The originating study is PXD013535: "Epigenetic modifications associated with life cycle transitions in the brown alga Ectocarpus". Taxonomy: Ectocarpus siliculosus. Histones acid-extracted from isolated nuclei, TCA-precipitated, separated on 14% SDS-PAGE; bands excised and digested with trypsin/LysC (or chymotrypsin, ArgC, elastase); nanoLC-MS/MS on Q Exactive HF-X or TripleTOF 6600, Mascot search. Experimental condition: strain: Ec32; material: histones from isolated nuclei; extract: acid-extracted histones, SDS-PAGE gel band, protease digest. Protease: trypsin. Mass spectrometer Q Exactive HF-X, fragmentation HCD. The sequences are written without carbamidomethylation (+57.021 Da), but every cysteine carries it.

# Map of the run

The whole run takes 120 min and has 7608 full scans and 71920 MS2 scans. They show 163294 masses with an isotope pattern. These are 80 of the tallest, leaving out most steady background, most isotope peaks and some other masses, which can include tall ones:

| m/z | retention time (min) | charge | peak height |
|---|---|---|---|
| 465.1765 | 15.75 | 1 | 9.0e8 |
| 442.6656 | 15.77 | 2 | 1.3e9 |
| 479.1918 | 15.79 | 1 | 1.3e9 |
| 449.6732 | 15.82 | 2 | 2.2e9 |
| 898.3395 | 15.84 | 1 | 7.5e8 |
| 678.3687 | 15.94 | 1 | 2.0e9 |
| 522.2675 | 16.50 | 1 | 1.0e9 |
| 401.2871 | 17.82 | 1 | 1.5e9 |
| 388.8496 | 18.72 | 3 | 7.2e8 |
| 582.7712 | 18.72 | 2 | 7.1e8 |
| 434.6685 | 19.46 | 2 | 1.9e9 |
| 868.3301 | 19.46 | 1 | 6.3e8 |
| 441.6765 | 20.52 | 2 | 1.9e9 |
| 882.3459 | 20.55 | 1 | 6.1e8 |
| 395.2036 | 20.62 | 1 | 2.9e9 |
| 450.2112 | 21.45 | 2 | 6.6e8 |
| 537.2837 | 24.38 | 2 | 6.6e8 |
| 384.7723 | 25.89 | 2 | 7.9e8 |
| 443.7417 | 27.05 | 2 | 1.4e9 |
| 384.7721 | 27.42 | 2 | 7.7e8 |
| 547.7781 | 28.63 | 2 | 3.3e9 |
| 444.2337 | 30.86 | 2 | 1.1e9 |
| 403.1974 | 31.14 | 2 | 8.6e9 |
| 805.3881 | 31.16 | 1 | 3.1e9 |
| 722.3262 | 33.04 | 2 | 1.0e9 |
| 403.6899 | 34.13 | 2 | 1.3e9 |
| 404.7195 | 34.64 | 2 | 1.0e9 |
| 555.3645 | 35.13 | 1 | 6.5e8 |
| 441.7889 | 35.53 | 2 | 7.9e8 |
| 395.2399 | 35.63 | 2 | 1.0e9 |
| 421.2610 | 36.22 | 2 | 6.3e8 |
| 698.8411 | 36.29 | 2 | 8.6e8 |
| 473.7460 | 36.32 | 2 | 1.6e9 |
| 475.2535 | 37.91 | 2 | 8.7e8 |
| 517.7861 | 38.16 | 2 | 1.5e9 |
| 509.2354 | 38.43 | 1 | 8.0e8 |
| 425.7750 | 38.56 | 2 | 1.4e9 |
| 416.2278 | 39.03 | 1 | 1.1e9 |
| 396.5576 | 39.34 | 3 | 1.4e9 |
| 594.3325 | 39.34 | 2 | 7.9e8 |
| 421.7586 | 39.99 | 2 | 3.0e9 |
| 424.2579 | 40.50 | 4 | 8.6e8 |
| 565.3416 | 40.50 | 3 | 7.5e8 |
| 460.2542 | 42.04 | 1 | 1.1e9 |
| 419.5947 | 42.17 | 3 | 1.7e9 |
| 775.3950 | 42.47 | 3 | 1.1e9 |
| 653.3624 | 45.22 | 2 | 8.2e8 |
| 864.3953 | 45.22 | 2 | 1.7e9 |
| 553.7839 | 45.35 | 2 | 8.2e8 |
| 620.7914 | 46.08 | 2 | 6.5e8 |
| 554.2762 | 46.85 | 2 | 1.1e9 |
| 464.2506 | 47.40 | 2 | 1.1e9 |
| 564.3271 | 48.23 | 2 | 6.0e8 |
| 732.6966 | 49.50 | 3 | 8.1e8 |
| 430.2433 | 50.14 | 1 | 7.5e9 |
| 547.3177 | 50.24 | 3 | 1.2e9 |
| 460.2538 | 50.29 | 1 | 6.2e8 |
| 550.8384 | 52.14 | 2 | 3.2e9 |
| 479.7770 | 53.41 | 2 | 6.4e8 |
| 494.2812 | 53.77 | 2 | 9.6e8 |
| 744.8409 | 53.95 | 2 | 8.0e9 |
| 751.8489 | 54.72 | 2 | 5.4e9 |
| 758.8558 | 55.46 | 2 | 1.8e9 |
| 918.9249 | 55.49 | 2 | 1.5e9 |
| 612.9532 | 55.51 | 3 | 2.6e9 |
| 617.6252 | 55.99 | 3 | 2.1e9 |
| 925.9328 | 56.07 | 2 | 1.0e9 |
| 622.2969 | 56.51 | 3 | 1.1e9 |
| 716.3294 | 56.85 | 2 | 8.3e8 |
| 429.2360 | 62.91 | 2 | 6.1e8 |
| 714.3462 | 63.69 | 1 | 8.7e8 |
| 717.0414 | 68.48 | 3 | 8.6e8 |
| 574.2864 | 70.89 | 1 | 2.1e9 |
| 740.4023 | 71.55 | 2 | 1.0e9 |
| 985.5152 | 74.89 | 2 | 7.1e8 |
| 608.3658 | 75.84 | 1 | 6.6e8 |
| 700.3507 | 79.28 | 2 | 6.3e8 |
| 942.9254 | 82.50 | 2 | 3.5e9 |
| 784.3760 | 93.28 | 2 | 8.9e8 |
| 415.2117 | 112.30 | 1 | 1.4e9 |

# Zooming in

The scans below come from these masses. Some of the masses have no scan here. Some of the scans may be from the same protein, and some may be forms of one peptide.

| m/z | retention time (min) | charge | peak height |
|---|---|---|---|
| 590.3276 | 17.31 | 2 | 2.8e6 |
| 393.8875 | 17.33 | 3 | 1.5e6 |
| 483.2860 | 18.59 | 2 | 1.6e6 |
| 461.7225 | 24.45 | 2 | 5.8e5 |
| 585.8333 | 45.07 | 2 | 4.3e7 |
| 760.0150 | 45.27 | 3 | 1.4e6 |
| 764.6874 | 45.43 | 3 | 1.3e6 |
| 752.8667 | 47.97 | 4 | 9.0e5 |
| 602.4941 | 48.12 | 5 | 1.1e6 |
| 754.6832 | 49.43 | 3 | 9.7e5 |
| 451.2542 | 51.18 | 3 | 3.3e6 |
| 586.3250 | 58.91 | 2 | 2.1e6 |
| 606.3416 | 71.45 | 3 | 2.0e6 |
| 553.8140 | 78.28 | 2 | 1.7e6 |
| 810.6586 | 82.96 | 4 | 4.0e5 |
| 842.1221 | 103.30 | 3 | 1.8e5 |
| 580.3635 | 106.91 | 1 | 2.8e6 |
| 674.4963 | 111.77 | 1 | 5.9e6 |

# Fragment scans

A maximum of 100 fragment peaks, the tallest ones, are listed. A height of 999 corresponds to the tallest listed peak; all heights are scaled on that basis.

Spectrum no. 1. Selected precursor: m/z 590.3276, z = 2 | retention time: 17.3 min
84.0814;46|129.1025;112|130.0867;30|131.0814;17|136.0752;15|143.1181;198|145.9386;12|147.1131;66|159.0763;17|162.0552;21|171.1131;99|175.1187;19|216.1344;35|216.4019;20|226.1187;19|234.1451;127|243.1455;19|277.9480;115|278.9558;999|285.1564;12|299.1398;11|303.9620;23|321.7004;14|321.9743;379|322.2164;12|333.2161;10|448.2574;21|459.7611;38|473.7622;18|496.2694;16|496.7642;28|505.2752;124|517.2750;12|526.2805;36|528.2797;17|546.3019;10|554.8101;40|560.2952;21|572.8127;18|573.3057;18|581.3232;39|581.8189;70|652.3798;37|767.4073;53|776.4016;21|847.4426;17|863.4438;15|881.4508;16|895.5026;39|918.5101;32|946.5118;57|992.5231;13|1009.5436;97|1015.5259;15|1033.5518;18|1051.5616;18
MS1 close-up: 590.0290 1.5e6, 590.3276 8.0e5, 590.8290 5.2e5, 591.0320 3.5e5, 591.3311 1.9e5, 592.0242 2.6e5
First choice: AVNKDRYVSK (99%)
Source protein: Small nuclear ribonucleoprotein Sm D2 (SmD2, D7FW42)
Assigned peaks: immonium K-NH3 84.0814 | y1-H2O 129.1025 | y1-NH3 130.0867 | immonium Y 136.0752 | a2 143.1181 | y1 147.1131 | b2 171.1131 | y2-H2O 216.1344 | y2 234.1451 | b3 285.1564 | y3 333.2161 | y7 2+ 448.2574 | b8 2+ 473.7622 | y8-NH3 2+ 496.7642 | y8 2+ 505.2752 | b9 2+ 517.2750 | b5 528.2797 | y9-NH3 2+ 546.3019 | y9 2+ 554.8101 | precursor-H2O 2+ 581.3232 | precursor-NH3 2+ 581.8189 | y5 652.3798 | y6 767.4073 | b7 847.4426 | y7 895.5026 | b8 946.5118 | y8-NH3 992.5231 | y8 1009.5436 | b9-H2O 1015.5259 | b9 1033.5518

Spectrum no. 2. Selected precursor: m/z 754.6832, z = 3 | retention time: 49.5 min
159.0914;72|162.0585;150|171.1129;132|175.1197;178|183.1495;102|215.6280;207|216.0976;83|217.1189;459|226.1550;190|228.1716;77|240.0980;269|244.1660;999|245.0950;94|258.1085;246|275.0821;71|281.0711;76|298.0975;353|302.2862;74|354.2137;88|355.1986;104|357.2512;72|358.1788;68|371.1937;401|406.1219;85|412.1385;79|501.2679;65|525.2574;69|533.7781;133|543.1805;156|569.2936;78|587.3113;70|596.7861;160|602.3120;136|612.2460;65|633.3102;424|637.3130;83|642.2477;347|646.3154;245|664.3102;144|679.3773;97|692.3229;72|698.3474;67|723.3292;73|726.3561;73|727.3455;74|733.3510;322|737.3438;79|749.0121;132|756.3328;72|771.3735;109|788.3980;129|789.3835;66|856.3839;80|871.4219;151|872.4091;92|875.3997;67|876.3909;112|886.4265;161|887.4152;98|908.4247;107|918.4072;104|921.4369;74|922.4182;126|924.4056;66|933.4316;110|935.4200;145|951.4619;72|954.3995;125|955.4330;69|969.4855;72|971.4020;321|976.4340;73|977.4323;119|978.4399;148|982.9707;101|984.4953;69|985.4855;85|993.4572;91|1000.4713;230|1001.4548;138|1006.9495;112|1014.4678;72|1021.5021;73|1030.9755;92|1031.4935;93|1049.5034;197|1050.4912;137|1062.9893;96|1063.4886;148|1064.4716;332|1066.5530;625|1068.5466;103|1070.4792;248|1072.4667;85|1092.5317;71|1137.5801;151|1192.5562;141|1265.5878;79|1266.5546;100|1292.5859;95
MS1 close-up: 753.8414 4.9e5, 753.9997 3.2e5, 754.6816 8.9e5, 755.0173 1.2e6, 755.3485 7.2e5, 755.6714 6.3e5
First choice: HCNMVLTDVKEM[+15.9949]WTEQPK (99%)
Source protein: Small nuclear ribonucleoprotein Sm D2 (SmD2, D7FW42)
Assigned peaks: immonium W 159.0914 | y2-H2O 226.1550 | y2 244.1660 | b2 298.0975 | y3-H2O 354.2137 | y3-NH3 355.1986 | internal-CNM 406.1219 | b3 412.1385 | y4 501.2679 | b4 543.1805 | y9 2+ 596.7861 | y5 602.3120 | y10-H2O 2+ 637.3130 | b5 642.2477 | y10 2+ 646.3154 | b11 2+ 664.3102 | precursor-CH4SO 3+ 733.3510 | precursor-NH3 3+ 749.0121 | y6-NH3 771.3735 | y6 788.3980 | b7 856.3839 | y7-NH3 918.4072 | y7 935.4200 | b8-NH3 954.3995 | b8 971.4020 | y16 2+ 982.9707 | y8-CH4SO 1000.4713 | y17 2+ 1062.9893 | y17 2+ iso1 1063.4886 | y8 1064.4716 | b9 1070.4792 | y9 1192.5562

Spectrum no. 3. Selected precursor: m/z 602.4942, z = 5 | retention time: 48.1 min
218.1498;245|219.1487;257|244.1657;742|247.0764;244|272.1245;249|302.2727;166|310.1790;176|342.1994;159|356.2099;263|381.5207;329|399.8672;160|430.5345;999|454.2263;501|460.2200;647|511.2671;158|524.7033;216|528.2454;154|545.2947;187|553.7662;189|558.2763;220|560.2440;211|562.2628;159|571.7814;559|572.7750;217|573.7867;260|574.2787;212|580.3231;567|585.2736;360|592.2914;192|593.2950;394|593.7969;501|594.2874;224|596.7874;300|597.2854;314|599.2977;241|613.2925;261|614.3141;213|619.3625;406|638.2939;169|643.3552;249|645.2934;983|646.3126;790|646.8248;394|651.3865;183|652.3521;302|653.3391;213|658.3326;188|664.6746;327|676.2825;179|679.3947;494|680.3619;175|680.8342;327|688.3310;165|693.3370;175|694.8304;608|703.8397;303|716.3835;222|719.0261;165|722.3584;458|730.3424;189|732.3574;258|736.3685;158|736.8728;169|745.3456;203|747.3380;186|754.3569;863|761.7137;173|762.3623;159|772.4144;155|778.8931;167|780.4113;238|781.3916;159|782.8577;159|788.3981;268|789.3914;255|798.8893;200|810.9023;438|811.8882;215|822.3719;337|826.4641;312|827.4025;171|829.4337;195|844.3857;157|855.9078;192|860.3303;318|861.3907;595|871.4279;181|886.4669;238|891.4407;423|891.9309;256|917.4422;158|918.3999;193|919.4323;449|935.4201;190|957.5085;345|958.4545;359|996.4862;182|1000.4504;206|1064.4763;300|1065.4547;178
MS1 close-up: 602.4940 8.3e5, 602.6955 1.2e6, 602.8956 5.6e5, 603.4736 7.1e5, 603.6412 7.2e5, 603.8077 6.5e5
Against scan 2, this peptide measures about 746.41 Da heavier. Shared peaks include scan 2's y2, y6, y7, y8, y9 2+ and y10 2+.
First choice: IKAFDRHCNM[+15.9949]VLTDVKEM[+15.9949]WTEQPK (90%)
Source protein: Small nuclear ribonucleoprotein Sm D2 (SmD2, D7FW42)
Assigned peaks: y2 244.1657 | b9 3+ 381.5207 | b10 3+ 430.5345 | b9 2+ 571.7814 | y9 2+ 596.7874 | y9 2+ iso1 597.2854 | b10 2+ 645.2934 | y10 2+ 646.3126 | b11 2+ 694.8304 | y11 2+ 703.8397 | y12-CH4SO 2+ 722.3584 | y12-H2O 2+ 745.3456 | y12 2+ 754.3569 | y6 788.3981 | y13 2+ 810.9023 | y7-CH4SO 871.4279 | y7-NH3 918.3999 | y7 935.4201 | y8 1064.4763

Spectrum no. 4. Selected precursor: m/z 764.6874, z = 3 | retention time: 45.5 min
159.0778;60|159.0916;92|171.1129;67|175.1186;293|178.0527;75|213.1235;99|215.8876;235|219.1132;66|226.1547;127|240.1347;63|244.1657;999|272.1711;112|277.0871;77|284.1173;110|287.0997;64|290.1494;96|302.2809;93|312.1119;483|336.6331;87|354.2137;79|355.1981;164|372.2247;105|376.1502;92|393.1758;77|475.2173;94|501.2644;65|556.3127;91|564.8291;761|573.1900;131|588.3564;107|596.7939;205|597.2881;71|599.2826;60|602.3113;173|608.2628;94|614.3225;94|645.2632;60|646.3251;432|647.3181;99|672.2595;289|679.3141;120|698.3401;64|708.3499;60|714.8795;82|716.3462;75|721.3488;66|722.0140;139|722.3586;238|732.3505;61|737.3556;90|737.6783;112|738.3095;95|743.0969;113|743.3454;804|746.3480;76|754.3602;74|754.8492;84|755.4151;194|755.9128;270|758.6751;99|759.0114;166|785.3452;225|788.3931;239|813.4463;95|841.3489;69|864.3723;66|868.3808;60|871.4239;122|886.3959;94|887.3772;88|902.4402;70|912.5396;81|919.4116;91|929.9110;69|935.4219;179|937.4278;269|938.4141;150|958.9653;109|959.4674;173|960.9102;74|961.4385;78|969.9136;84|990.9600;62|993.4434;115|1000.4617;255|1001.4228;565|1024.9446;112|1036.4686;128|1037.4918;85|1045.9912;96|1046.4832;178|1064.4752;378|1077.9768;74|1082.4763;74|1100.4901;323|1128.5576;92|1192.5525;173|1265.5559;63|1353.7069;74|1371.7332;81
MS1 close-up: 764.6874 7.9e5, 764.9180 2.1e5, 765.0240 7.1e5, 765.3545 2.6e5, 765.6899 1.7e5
Relative to scan 2, this peptide measures about 30.01 Da heavier. Shared peaks include that scan's y4, y5, y6, y7, y8, y9, y9 2+ and y10 2+. Shifted by that mass, divided by the ion's charge: that scan's b8 to 1001.4228, b9 to 1100.4901, b11 2+ to 679.3141, y17 2+ to 1077.9768.
First choice: HCNM[+15.9949]VLTD[+14.0157]VKEM[+15.9949]WTEQPK (90%)
Source protein: Small nuclear ribonucleoprotein Sm D2 (SmD2, D7FW42)
Assigned peaks: immonium W 159.0916 | y2-H2O 226.1547 | y2 244.1657 | y3-H2O 354.2137 | y3-NH3 355.1981 | y3 372.2247 | y4 501.2644 | y9 2+ 596.7939 | y5 602.3113 | y10-CH4SO 2+ 614.3225 | y10 2+ 646.3251 | b11 2+ 679.3141 | precursor-H2O 3+ 758.6751 | precursor-NH3 3+ 759.0114 | y6 788.3931 | y7-CH4SO 871.4239 | b14-H2O 2+ 887.3772 | y7 935.4219 | b15 2+ 960.9102 | b8 1001.4228 | b16 2+ 1024.9446 | y17-CH4SO 2+ 1045.9912 | y8 1064.4752 | y17 2+ 1077.9768 | b9-H2O 1082.4763 | b9 1100.4901 | y9 1192.5525

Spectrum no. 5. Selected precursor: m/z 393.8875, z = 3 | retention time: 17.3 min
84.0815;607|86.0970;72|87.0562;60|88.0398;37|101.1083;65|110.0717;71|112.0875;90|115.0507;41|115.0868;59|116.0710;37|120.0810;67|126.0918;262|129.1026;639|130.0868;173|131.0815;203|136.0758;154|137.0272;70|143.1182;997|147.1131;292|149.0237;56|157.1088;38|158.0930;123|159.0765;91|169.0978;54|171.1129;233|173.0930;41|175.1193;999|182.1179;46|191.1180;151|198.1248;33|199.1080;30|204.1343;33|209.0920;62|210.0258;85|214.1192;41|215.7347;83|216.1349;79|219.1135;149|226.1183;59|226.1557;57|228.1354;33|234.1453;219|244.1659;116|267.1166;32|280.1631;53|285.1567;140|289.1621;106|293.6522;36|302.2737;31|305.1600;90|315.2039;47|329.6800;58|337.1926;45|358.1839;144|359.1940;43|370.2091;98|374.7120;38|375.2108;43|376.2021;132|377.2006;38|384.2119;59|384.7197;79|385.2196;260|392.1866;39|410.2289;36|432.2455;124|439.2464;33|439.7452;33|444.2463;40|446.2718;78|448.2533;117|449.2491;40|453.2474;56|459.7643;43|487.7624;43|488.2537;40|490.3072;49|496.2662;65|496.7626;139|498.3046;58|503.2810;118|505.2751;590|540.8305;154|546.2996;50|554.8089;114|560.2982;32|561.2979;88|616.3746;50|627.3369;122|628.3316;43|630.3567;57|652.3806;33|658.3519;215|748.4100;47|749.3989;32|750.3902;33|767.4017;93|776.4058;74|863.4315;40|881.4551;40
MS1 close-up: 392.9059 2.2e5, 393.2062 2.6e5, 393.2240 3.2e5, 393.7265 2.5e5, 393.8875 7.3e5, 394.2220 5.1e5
Same neutral mass as scan 1, at another charge and at about the same time. Recurring here: scan 1's b3, y1, y2, y5, y6, y7 2+, y8 2+ and y9 2+.
First choice: AVNKDRYVSK (99%)
Source protein: Small nuclear ribonucleoprotein Sm D2 (SmD2, D7FW42)
Assigned peaks: immonium K-NH3 84.0815 | immonium N 87.0562 | immonium D 88.0398 | immonium K 101.1083 | immonium R-NH3 112.0875 | y1-H2O 129.1026 | y1-NH3 130.0868 | immonium Y 136.0758 | a2 143.1182 | y1 147.1131 | b2 171.1129 | b4-H2O 2+ 198.1248 | y2-H2O 216.1349 | y2 234.1453 | b3 285.1567 | y3-H2O 315.2039 | y9 3+ 370.2091 | y7-H2O 2+ 439.2464 | y7-NH3 2+ 439.7452 | y7 2+ 448.2533 | y8-H2O 2+ 496.2662 | y8-NH3 2+ 496.7626 | y8 2+ 505.2751 | y9-NH3 2+ 546.2996 | y9 2+ 554.8089 | y5 652.3806 | y6-H2O 749.3989 | y6 767.4017

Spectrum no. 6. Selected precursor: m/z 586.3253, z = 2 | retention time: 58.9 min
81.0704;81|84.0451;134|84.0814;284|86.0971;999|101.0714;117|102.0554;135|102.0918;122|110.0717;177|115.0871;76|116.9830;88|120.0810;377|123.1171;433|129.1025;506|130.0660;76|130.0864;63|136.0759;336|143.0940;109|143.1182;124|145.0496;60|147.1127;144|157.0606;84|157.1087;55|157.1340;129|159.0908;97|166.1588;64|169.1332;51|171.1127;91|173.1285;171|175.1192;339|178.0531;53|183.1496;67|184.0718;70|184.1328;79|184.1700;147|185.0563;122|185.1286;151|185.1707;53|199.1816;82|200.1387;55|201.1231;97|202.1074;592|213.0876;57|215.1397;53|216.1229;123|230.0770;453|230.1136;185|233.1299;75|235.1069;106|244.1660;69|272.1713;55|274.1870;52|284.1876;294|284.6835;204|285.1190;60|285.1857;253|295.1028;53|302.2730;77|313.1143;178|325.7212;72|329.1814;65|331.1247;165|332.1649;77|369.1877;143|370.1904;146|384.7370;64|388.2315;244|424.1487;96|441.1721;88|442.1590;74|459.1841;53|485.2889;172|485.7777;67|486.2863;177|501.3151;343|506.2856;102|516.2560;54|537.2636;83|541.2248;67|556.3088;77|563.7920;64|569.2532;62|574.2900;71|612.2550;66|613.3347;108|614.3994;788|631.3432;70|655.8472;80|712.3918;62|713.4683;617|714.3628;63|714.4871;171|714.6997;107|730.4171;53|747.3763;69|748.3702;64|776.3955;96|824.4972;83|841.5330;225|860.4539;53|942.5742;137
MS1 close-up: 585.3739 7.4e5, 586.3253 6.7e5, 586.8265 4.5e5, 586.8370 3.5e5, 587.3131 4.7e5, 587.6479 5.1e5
First choice: NN[+0.9840]TQVLINVR (60%); alternatively N[+0.9840]NTQVLINVR (35%)
The fragments leave the site open.
Source protein: Small nuclear ribonucleoprotein Sm D2 (SmD2, D7FW42)
Assigned peaks under the best match: immonium Q-NH3 84.0451 | immonium L/I 86.0971 | immonium Q 101.0714 | y1-H2O 157.1087 | y1 175.1192 | b2 230.0770 | y2 274.1870 | b3-H2O 313.1143 | internal-TQV 329.1814 | b3 331.1247 | y3 388.2315 | b4-H2O 441.1721 | b4-NH3 442.1590 | b4 459.1841 | y4 501.3151 | b5-NH3 541.2248 | y5 614.3994 | y6 713.4683 | y7-NH3 824.4972 | y7 841.5330 | y8 942.5742

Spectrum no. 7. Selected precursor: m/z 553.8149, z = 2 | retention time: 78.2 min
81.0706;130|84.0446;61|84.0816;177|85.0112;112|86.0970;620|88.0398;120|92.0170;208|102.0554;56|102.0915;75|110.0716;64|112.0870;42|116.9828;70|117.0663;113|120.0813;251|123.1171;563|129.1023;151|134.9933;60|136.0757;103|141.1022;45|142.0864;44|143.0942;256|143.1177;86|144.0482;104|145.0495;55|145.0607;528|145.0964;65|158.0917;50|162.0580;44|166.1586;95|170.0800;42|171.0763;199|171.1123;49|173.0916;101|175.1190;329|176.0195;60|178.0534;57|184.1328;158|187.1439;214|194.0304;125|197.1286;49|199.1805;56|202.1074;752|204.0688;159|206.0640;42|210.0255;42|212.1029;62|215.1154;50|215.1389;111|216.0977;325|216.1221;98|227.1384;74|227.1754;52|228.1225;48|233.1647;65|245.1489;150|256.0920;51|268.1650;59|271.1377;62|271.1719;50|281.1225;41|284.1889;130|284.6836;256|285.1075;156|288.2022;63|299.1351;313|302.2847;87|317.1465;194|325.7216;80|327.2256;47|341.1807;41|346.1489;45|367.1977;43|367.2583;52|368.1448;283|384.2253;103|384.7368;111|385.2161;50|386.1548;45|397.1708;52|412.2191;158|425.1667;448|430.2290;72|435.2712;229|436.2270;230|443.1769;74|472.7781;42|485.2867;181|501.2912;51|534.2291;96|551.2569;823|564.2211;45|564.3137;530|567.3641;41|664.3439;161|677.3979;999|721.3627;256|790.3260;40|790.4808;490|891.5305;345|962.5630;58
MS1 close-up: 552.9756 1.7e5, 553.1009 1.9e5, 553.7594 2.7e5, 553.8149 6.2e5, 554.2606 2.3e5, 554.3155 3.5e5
First choice: SGATLLEFLR (99%)
Source protein: 5'-nucleotidase (Esi_0167_0081, D8LGH6)
Assigned peaks: immonium E-H2O 84.0446 | immonium L/I 86.0970 | immonium E 102.0554 | immonium R-NH3 112.0870 | a2 117.0663 | immonium F 120.0813 | b2 145.0607 | y1-NH3 158.0917 | y1 175.1190 | b3 216.0977 | y2 288.2022 | b4-H2O 299.1351 | b4 317.1465 | b5-H2O 412.2191 | b5 430.2290 | y3 435.2712 | y8-H2O 2+ 472.7781 | y9-H2O 2+ 501.2912 | y4 564.3137 | y5 677.3979 | y6 790.4808 | y7 891.5305 | y8 962.5630

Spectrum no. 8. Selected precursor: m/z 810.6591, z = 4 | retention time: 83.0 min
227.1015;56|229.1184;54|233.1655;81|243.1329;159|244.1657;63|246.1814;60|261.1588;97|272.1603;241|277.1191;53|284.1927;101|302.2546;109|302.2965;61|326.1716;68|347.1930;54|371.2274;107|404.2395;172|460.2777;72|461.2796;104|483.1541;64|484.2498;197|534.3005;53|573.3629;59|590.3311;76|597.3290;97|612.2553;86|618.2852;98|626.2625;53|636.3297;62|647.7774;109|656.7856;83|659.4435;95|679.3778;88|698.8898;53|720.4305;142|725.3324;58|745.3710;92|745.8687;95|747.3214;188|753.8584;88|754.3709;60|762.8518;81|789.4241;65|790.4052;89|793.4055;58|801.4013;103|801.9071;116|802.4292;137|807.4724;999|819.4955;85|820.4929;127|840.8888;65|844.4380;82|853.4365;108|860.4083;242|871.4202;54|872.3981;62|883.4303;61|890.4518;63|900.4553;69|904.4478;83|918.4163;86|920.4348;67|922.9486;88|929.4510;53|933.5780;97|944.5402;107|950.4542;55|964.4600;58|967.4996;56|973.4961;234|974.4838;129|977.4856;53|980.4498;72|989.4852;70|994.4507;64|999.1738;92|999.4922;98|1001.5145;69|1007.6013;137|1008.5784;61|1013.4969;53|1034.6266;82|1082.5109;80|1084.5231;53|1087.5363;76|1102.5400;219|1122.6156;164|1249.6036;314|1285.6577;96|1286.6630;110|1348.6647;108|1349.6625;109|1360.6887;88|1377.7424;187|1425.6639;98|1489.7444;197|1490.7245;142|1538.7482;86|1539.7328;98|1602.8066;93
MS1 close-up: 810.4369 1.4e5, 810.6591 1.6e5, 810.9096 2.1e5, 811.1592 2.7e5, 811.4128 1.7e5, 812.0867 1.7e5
First choice: LVANFFRPDDTM[+15.9949]TIIGM[+15.9949]YDTVPLIHEAK (90%)
Source protein: 5'-nucleotidase (Esi_0167_0081, D8LGH6)
Assigned peaks: b3 284.1927 | y3 347.1930 | y7 2+ 404.2395 | internal-GM[+15.9949]YD 483.1541 | y4 484.2498 | internal-PLIHE 590.3311 | y5 597.3290 | y13 2+ 745.3710 | y13 2+ iso1 745.8687 | b13-H2O 2+ 753.8584 | b13 2+ 762.8518 | y14-NH3 2+ 793.4055 | y14 2+ 801.9071 | y7 807.4724 | y16-NH3 2+ 900.4553 | b16 2+ 904.4478 | y17-H2O 2+ 973.4961 | y9 1007.6013 | y10 1122.6156 | y11 1285.6577 | y11 iso1 1286.6630 | y13 1489.7444 | b27-NH3 2+ 1538.7482 | y14 1602.8066

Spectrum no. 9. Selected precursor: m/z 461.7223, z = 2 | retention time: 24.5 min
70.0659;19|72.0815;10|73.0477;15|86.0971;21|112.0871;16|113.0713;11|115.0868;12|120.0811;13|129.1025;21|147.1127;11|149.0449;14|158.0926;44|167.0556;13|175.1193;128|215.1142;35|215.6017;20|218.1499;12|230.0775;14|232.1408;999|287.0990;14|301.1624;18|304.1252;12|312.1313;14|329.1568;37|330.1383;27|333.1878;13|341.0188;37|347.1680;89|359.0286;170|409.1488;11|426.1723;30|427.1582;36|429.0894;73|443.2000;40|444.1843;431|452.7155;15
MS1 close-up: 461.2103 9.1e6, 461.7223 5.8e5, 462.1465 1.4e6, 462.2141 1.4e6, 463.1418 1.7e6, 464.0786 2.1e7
First choice: QENAFSAR (90%)
Source protein: 5'-nucleotidase (Esi_0167_0081, D8LGH6)
Assigned peaks: immonium R-NH3 112.0871 | immonium F 120.0811 | y1-NH3 158.0926 | y1 175.1193 | y3 333.1878 | precursor-H2O 2+ 452.7155

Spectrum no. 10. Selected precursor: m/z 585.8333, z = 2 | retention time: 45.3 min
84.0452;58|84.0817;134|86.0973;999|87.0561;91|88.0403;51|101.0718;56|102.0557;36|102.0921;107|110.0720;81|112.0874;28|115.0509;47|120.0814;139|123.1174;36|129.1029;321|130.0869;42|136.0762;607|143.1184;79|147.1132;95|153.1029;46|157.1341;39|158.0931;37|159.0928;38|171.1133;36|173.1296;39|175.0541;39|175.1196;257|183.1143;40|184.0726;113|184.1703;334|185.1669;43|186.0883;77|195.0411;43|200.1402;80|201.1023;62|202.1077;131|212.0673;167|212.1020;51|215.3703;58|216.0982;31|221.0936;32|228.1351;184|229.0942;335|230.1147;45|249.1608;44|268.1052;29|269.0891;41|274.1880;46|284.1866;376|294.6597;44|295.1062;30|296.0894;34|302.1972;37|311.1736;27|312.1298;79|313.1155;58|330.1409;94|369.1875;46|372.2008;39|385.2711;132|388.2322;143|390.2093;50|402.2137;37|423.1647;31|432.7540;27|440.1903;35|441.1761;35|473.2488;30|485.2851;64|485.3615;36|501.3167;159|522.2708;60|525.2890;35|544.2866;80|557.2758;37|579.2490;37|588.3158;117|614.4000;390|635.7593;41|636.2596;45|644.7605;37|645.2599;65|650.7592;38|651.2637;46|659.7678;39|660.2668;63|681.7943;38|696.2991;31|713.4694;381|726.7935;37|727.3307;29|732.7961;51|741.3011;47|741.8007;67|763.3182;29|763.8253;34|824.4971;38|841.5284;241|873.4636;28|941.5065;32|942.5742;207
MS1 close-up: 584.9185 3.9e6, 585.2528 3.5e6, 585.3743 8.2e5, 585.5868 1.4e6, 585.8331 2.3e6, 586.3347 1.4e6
First choice: NNTQVLINVR (99%)
Source protein: Small nuclear ribonucleoprotein Sm D2 (SmD2, D7FW42)
Assigned peaks: immonium Q-NH3 84.0452 | immonium L/I 86.0973 | a1 87.0561 | immonium Q 101.0718 | immonium R-NH3 112.0874 | y1-NH3 158.0931 | y1 175.1196 | b2-NH3 212.0673 | b2 229.0942 | y2 274.1880 | b3-H2O 312.1298 | b3-NH3 313.1155 | b3 330.1409 | y3 388.2322 | b4-H2O 440.1903 | b4-NH3 441.1761 | y4 501.3167 | y5 614.4000 | y6 713.4694 | y7-NH3 824.4971 | y7 841.5284 | y8 942.5742

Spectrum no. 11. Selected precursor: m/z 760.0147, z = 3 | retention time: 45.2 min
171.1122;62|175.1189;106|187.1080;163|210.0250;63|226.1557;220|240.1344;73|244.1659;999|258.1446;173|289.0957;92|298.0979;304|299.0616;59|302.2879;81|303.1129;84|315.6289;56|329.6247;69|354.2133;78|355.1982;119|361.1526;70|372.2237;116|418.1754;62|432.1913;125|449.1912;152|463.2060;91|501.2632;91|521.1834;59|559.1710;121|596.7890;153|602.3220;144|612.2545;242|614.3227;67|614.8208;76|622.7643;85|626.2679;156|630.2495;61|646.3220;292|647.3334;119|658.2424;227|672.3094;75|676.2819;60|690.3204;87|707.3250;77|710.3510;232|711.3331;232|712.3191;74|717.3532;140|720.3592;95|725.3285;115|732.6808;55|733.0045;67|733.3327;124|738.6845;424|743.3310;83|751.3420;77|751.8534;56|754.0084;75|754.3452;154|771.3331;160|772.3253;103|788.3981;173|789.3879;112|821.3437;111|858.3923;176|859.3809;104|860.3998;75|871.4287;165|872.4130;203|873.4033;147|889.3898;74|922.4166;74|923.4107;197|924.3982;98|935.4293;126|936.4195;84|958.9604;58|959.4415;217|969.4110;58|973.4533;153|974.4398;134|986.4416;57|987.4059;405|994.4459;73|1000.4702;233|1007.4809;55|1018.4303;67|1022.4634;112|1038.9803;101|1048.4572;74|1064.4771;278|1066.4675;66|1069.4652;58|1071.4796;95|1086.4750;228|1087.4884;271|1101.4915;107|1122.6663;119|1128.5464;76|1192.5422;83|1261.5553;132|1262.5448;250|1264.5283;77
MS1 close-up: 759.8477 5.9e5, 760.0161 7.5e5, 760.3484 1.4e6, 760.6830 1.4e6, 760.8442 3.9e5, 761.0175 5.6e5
Relative to scan 2, this peptide measures about 15.99 Da heavier. Recurring here: that scan's y2, y4, y5, y6, y7, y8, y9 2+ and y10 2+. Moved by the same mass, divided by the ion's charge: that scan's b4 to 559.1710, b5 to 658.2424, b8 to 987.4059, b9 to 1086.4750, b11 2+ to 672.3094.
First choice: HCNM[+15.9949]VLTDVKEM[+15.9949]WTEQPK (99%)
Source protein: Small nuclear ribonucleoprotein Sm D2 (SmD2, D7FW42)
Assigned peaks: y2-H2O 226.1557 | y2 244.1659 | b2 298.0979 | b5 2+ 329.6247 | y3-H2O 354.2133 | y3-NH3 355.1982 | internal-NM[+15.9949]V 361.1526 | y3 372.2237 | y4 501.2632 | internal-CNM[+15.9949]V 521.1834 | b4 559.1710 | y9 2+ 596.7890 | y5 602.3220 | y10-CH4SO 2+ 614.3227 | y10-CH4SO 2+ iso1 614.8208 | a5 630.2495 | y10 2+ 646.3220 | b5 658.2424 | b11 2+ 672.3094 | precursor-CH4SO 3+ 738.6845 | a6 743.3310 | precursor-H2O 3+ 754.0084 | precursor-H2O 3+ iso1 754.3452 | b6 771.3331 | y6 788.3981 | y7-CH4SO 871.4287 | b14 2+ 889.3898 | b8-CH4SO 923.4107 | y7 935.4293 | b8 987.4059 | y8-CH4SO 1000.4702 | y8 1064.4771 | b17 2+ 1066.4675 | b9 1086.4750

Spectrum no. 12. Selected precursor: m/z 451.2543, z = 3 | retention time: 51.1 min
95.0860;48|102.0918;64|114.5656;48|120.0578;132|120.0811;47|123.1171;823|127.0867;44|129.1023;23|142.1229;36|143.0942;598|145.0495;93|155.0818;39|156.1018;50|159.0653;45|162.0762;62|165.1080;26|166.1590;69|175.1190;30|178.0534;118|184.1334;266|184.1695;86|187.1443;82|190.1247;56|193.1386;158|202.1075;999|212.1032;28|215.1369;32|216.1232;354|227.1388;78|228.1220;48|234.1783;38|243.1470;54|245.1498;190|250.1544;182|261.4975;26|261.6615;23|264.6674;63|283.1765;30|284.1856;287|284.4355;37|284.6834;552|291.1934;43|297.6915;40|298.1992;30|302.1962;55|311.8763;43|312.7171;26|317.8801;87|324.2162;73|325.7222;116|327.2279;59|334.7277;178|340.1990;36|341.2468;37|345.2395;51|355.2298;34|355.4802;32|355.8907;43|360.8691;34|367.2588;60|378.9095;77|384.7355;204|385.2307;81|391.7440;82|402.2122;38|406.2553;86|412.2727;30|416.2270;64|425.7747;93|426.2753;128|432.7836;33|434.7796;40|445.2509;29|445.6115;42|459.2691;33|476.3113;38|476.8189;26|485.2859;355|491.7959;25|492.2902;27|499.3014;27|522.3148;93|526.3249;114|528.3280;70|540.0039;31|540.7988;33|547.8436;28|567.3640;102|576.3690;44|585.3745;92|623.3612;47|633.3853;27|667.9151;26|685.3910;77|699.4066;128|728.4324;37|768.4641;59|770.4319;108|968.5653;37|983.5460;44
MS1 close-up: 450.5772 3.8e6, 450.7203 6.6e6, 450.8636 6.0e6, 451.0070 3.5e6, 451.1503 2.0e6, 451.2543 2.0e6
First choice: ITGPGGVFTPHLR (90%)
Source protein: 5'-nucleotidase (Esi_0167_0081, D8LGH6)
Assigned peaks: immonium F 120.0811 | y1 175.1190 | a2 187.1443 | b2 215.1369 | y4 2+ 261.6615 | y10 3+ 360.8691 | precursor-H2O 3+ 445.2509 | y4 522.3148 | y10 2+ 540.7988 | y5 623.3612 | y6 770.4319 | y9 983.5460

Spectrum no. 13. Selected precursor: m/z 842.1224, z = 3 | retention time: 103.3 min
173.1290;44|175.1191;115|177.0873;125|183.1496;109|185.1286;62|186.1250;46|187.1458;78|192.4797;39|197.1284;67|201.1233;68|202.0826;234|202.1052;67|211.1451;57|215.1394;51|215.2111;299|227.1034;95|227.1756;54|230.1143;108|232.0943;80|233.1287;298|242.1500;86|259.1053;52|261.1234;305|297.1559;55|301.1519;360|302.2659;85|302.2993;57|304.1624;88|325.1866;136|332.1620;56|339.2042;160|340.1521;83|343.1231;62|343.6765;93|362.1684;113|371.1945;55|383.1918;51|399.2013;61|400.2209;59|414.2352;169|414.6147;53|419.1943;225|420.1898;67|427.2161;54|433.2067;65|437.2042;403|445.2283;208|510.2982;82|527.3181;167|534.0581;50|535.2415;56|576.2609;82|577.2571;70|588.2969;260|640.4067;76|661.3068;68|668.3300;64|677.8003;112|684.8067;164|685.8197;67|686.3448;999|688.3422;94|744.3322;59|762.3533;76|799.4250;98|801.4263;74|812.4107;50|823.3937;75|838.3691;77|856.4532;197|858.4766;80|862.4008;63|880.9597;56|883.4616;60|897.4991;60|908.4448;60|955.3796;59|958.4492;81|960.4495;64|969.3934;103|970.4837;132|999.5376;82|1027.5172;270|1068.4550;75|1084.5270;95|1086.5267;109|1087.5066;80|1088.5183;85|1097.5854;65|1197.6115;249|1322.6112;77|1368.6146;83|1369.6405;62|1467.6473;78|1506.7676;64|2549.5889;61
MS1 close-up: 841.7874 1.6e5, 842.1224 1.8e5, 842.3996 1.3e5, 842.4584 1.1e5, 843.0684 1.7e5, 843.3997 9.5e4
First choice: SNVLLLGAELSDIGLGNGLPGVEER at M+2 (99%)
Source protein: 5'-nucleotidase (Esi_0167_0081, D8LGH6)
Assigned peaks: y1 175.1191 | b2 202.0826 | internal-LGA 242.1500 | b3 301.1519 | y2 304.1624 | internal-GLPG 325.1866 | y6 2+ 343.6765 | internal-LGAE 371.1945 | internal-PGVE 383.1918 | y7 2+ 400.2209 | b4 414.2352 | y3 433.2067 | b5-NH3 510.2982 | b5 527.3181 | b6 640.4067 | y6-H2O 668.3300 | y6 686.3448 | y7 799.4250 | y8 856.4532 | b9 897.4991 | y9 970.4837 | y10 1027.5172 | y12 1197.6115

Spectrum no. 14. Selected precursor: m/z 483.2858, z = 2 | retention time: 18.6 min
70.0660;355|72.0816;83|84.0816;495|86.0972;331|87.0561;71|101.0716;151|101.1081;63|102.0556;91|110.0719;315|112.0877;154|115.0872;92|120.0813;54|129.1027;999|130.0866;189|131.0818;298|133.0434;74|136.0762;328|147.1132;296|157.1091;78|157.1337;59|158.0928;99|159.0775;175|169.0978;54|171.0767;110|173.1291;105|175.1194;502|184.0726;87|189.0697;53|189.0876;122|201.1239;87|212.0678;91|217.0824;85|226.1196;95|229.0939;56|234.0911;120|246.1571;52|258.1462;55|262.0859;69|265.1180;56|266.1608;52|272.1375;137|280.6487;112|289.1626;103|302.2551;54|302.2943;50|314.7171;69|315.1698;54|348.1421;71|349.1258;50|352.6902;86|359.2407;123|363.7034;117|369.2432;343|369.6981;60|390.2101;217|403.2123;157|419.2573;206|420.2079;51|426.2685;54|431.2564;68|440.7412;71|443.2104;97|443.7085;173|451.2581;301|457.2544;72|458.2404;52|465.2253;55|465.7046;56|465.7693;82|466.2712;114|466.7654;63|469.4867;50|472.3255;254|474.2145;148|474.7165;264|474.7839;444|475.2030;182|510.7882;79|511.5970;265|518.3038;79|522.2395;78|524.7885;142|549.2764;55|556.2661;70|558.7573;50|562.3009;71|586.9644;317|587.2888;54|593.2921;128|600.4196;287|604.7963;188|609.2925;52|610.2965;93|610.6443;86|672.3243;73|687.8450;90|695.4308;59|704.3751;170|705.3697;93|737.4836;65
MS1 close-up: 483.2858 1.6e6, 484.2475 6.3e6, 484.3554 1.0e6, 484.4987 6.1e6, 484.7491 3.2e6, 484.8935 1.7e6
First choice: NNHKLLAR (98%)
Source protein: Small nuclear ribonucleoprotein Sm D2 (SmD2, D7FW42)
Assigned peaks: immonium K-NH3 84.0816 | immonium L/I 86.0972 | a1 87.0561 | immonium K 101.1081 | immonium H 110.0719 | immonium R-NH3 112.0877 | y1-H2O 157.1091 | y1-NH3 158.0928 | y1 175.1194 | b2-NH3 212.0678 | b2 229.0939 | y2 246.1571 | b3-H2O 348.1421 | b3-NH3 349.1258 | y3 359.2407 | y6 2+ 369.2432 | y7 2+ 426.2685 | y4 472.3255 | y5 600.4196 | y6 737.4836

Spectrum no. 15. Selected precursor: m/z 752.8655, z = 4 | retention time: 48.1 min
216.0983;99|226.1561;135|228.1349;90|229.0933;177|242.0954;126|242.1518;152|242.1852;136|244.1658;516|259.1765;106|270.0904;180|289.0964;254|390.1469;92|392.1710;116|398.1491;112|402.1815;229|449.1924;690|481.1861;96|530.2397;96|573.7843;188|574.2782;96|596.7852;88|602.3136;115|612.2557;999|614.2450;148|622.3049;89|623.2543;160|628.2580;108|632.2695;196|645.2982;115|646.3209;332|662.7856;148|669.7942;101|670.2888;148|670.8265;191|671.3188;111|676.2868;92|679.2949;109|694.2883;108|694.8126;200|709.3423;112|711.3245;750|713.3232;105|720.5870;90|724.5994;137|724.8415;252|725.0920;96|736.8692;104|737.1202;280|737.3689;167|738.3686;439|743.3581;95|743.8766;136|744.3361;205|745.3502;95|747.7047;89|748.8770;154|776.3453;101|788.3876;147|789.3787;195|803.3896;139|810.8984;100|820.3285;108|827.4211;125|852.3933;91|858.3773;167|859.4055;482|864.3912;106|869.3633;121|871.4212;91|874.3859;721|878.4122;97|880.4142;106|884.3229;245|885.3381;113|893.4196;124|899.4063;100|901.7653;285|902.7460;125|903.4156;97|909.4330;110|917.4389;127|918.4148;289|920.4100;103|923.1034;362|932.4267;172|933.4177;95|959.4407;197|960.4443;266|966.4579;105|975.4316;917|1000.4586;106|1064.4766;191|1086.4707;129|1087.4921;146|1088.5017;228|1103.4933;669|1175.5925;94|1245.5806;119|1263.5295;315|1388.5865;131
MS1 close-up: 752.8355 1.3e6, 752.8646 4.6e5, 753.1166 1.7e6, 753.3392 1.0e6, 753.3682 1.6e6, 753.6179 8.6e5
Same neutral mass as scan 3, at another charge and at about the same time. Recurring here: that scan's b10 2+, y2, y6, y8, y9 2+, y10 2+ and y13 2+.
First choice: IKAFDRHCNM[+15.9949]VLTDVKEM[+15.9949]WTEQPK (90%)
Source protein: Small nuclear ribonucleoprotein Sm D2 (SmD2, D7FW42)
Assigned peaks: y2-H2O 226.1561 | b2 242.1852 | y2 244.1658 | y9 2+ 596.7852 | y5 602.3136 | b10 2+ 645.2982 | y10 2+ 646.3209 | precursor-CH4SO 4+ 736.8692 | precursor-CH4SO 4+ iso1 737.1202 | precursor-CH4SO 4+ iso2 737.3689 | y12-H2O 2+ 745.3502 | y6 788.3876 | y13 2+ 810.8984 | b14 2+ 859.4055 | y21 3+ 899.4063 | y7-NH3 918.4148 | y22 3+ 923.1034 | y8 1064.4766 | b20-H2O 2+ 1245.5806

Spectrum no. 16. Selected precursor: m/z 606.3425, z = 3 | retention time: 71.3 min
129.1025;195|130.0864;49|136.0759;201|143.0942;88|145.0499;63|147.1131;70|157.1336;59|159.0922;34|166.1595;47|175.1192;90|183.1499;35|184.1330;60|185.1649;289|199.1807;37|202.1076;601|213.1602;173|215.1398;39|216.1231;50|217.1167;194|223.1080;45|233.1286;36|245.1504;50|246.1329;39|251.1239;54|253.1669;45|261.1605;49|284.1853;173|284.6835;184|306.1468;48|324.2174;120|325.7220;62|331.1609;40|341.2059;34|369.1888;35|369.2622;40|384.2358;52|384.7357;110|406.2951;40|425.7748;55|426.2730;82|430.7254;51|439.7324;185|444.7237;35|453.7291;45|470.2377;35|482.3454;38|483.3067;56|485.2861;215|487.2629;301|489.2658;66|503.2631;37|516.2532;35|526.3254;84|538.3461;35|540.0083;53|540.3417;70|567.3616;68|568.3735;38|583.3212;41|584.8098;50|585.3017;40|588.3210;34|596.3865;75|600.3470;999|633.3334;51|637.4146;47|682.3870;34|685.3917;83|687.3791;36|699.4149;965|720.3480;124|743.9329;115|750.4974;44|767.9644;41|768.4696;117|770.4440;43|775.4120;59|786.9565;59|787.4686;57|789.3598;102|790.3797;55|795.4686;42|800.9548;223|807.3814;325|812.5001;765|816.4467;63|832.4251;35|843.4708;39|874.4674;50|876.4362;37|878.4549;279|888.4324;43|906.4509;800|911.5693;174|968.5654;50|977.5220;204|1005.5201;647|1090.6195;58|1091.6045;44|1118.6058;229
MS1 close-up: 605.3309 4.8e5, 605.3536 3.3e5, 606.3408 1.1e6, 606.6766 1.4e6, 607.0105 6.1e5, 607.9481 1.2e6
First choice: MFLRGDSVVLVLRNPT (99%)
Source protein: Small nuclear ribonucleoprotein Sm D2 (SmD2, D7FW42)
Assigned peaks: internal-VL-CO 185.1649 | internal-VL 213.1602 | y2 217.1167 | a2 251.1239 | internal-FL 261.1605 | y3 331.1609 | y6-H2O 2+ 341.2059 | internal-VLR 369.2622 | internal-LRN 384.2358 | b8-H2O 2+ 444.7237 | b8 2+ 453.7291 | y4-NH3 470.2377 | internal-LVLR 482.3454 | internal-VLRN 483.3067 | y4 487.2629 | b9 2+ 503.2631 | y5-NH3 583.3212 | y5 600.3470 | y6-NH3 682.3870 | y6 699.4149 | b6 720.3480 | b13 2+ 743.9329 | y7-NH3 795.4686 | b14 2+ 800.9548 | b7 807.3814 | y7 812.5001 | a8 878.4549 | b8-H2O 888.4324 | b8 906.4509 | y8 911.5693 | a9 977.5220 | b9 1005.5201 | b10 1118.6058

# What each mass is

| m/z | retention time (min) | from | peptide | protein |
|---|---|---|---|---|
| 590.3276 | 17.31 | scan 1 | AVNKDRYVSK | SmD2 |
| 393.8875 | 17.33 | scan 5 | AVNKDRYVSK | SmD2 |
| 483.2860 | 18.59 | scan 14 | NNHKLLAR | SmD2 |
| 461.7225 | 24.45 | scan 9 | QENAFSAR | 5'-nucleotidase (D8LGH6) |
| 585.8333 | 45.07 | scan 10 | NNTQVLINVR | SmD2 |
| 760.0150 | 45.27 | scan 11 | HCNM[+15.9949]VLTDVKEM[+15.9949]WTEQPK | SmD2 |
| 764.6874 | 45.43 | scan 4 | HCNM[+15.9949]VLTD[+14.0157]VKEM[+15.9949]WTEQPK | SmD2 |
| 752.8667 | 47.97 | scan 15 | IKAFDRHCNM[+15.9949]VLTDVKEM[+15.9949]WTEQPK | SmD2 |
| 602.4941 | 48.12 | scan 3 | IKAFDRHCNM[+15.9949]VLTDVKEM[+15.9949]WTEQPK | SmD2 |
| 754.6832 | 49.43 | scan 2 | HCNMVLTDVKEM[+15.9949]WTEQPK | SmD2 |
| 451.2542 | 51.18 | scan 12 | ITGPGGVFTPHLR | 5'-nucleotidase (D8LGH6) |
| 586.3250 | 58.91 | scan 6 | NN[+0.9840]TQVLINVR (site uncertain) | SmD2 |
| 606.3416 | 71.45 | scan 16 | MFLRGDSVVLVLRNPT | SmD2 |
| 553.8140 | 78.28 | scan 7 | SGATLLEFLR | 5'-nucleotidase (D8LGH6) |
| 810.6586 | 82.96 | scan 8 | LVANFFRPDDTM[+15.9949]TIIGM[+15.9949]YDTVPLIHEAK | 5'-nucleotidase (D8LGH6) |
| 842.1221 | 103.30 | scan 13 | SNVLLLGAELSDIGLGNGLPGVEER at M+2 | 5'-nucleotidase (D8LGH6) |
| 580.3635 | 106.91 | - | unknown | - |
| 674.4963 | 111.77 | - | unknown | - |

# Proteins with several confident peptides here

- Scans 1, 2, 3, 4, 5, 6, 10, 11, 14, 15 and 16: 6 peptides of Small nuclear ribonucleoprotein Sm D2 (SmD2, D7FW42). These scans cover residues 6-47 and 57-82 of its 82 residues.
- Scans 7, 8, 9, 12 and 13: 5 peptides of 5'-nucleotidase (Esi_0167_0081, D8LGH6). These scans cover residues 312-352, 354-363 and 367-399 of its 444 residues.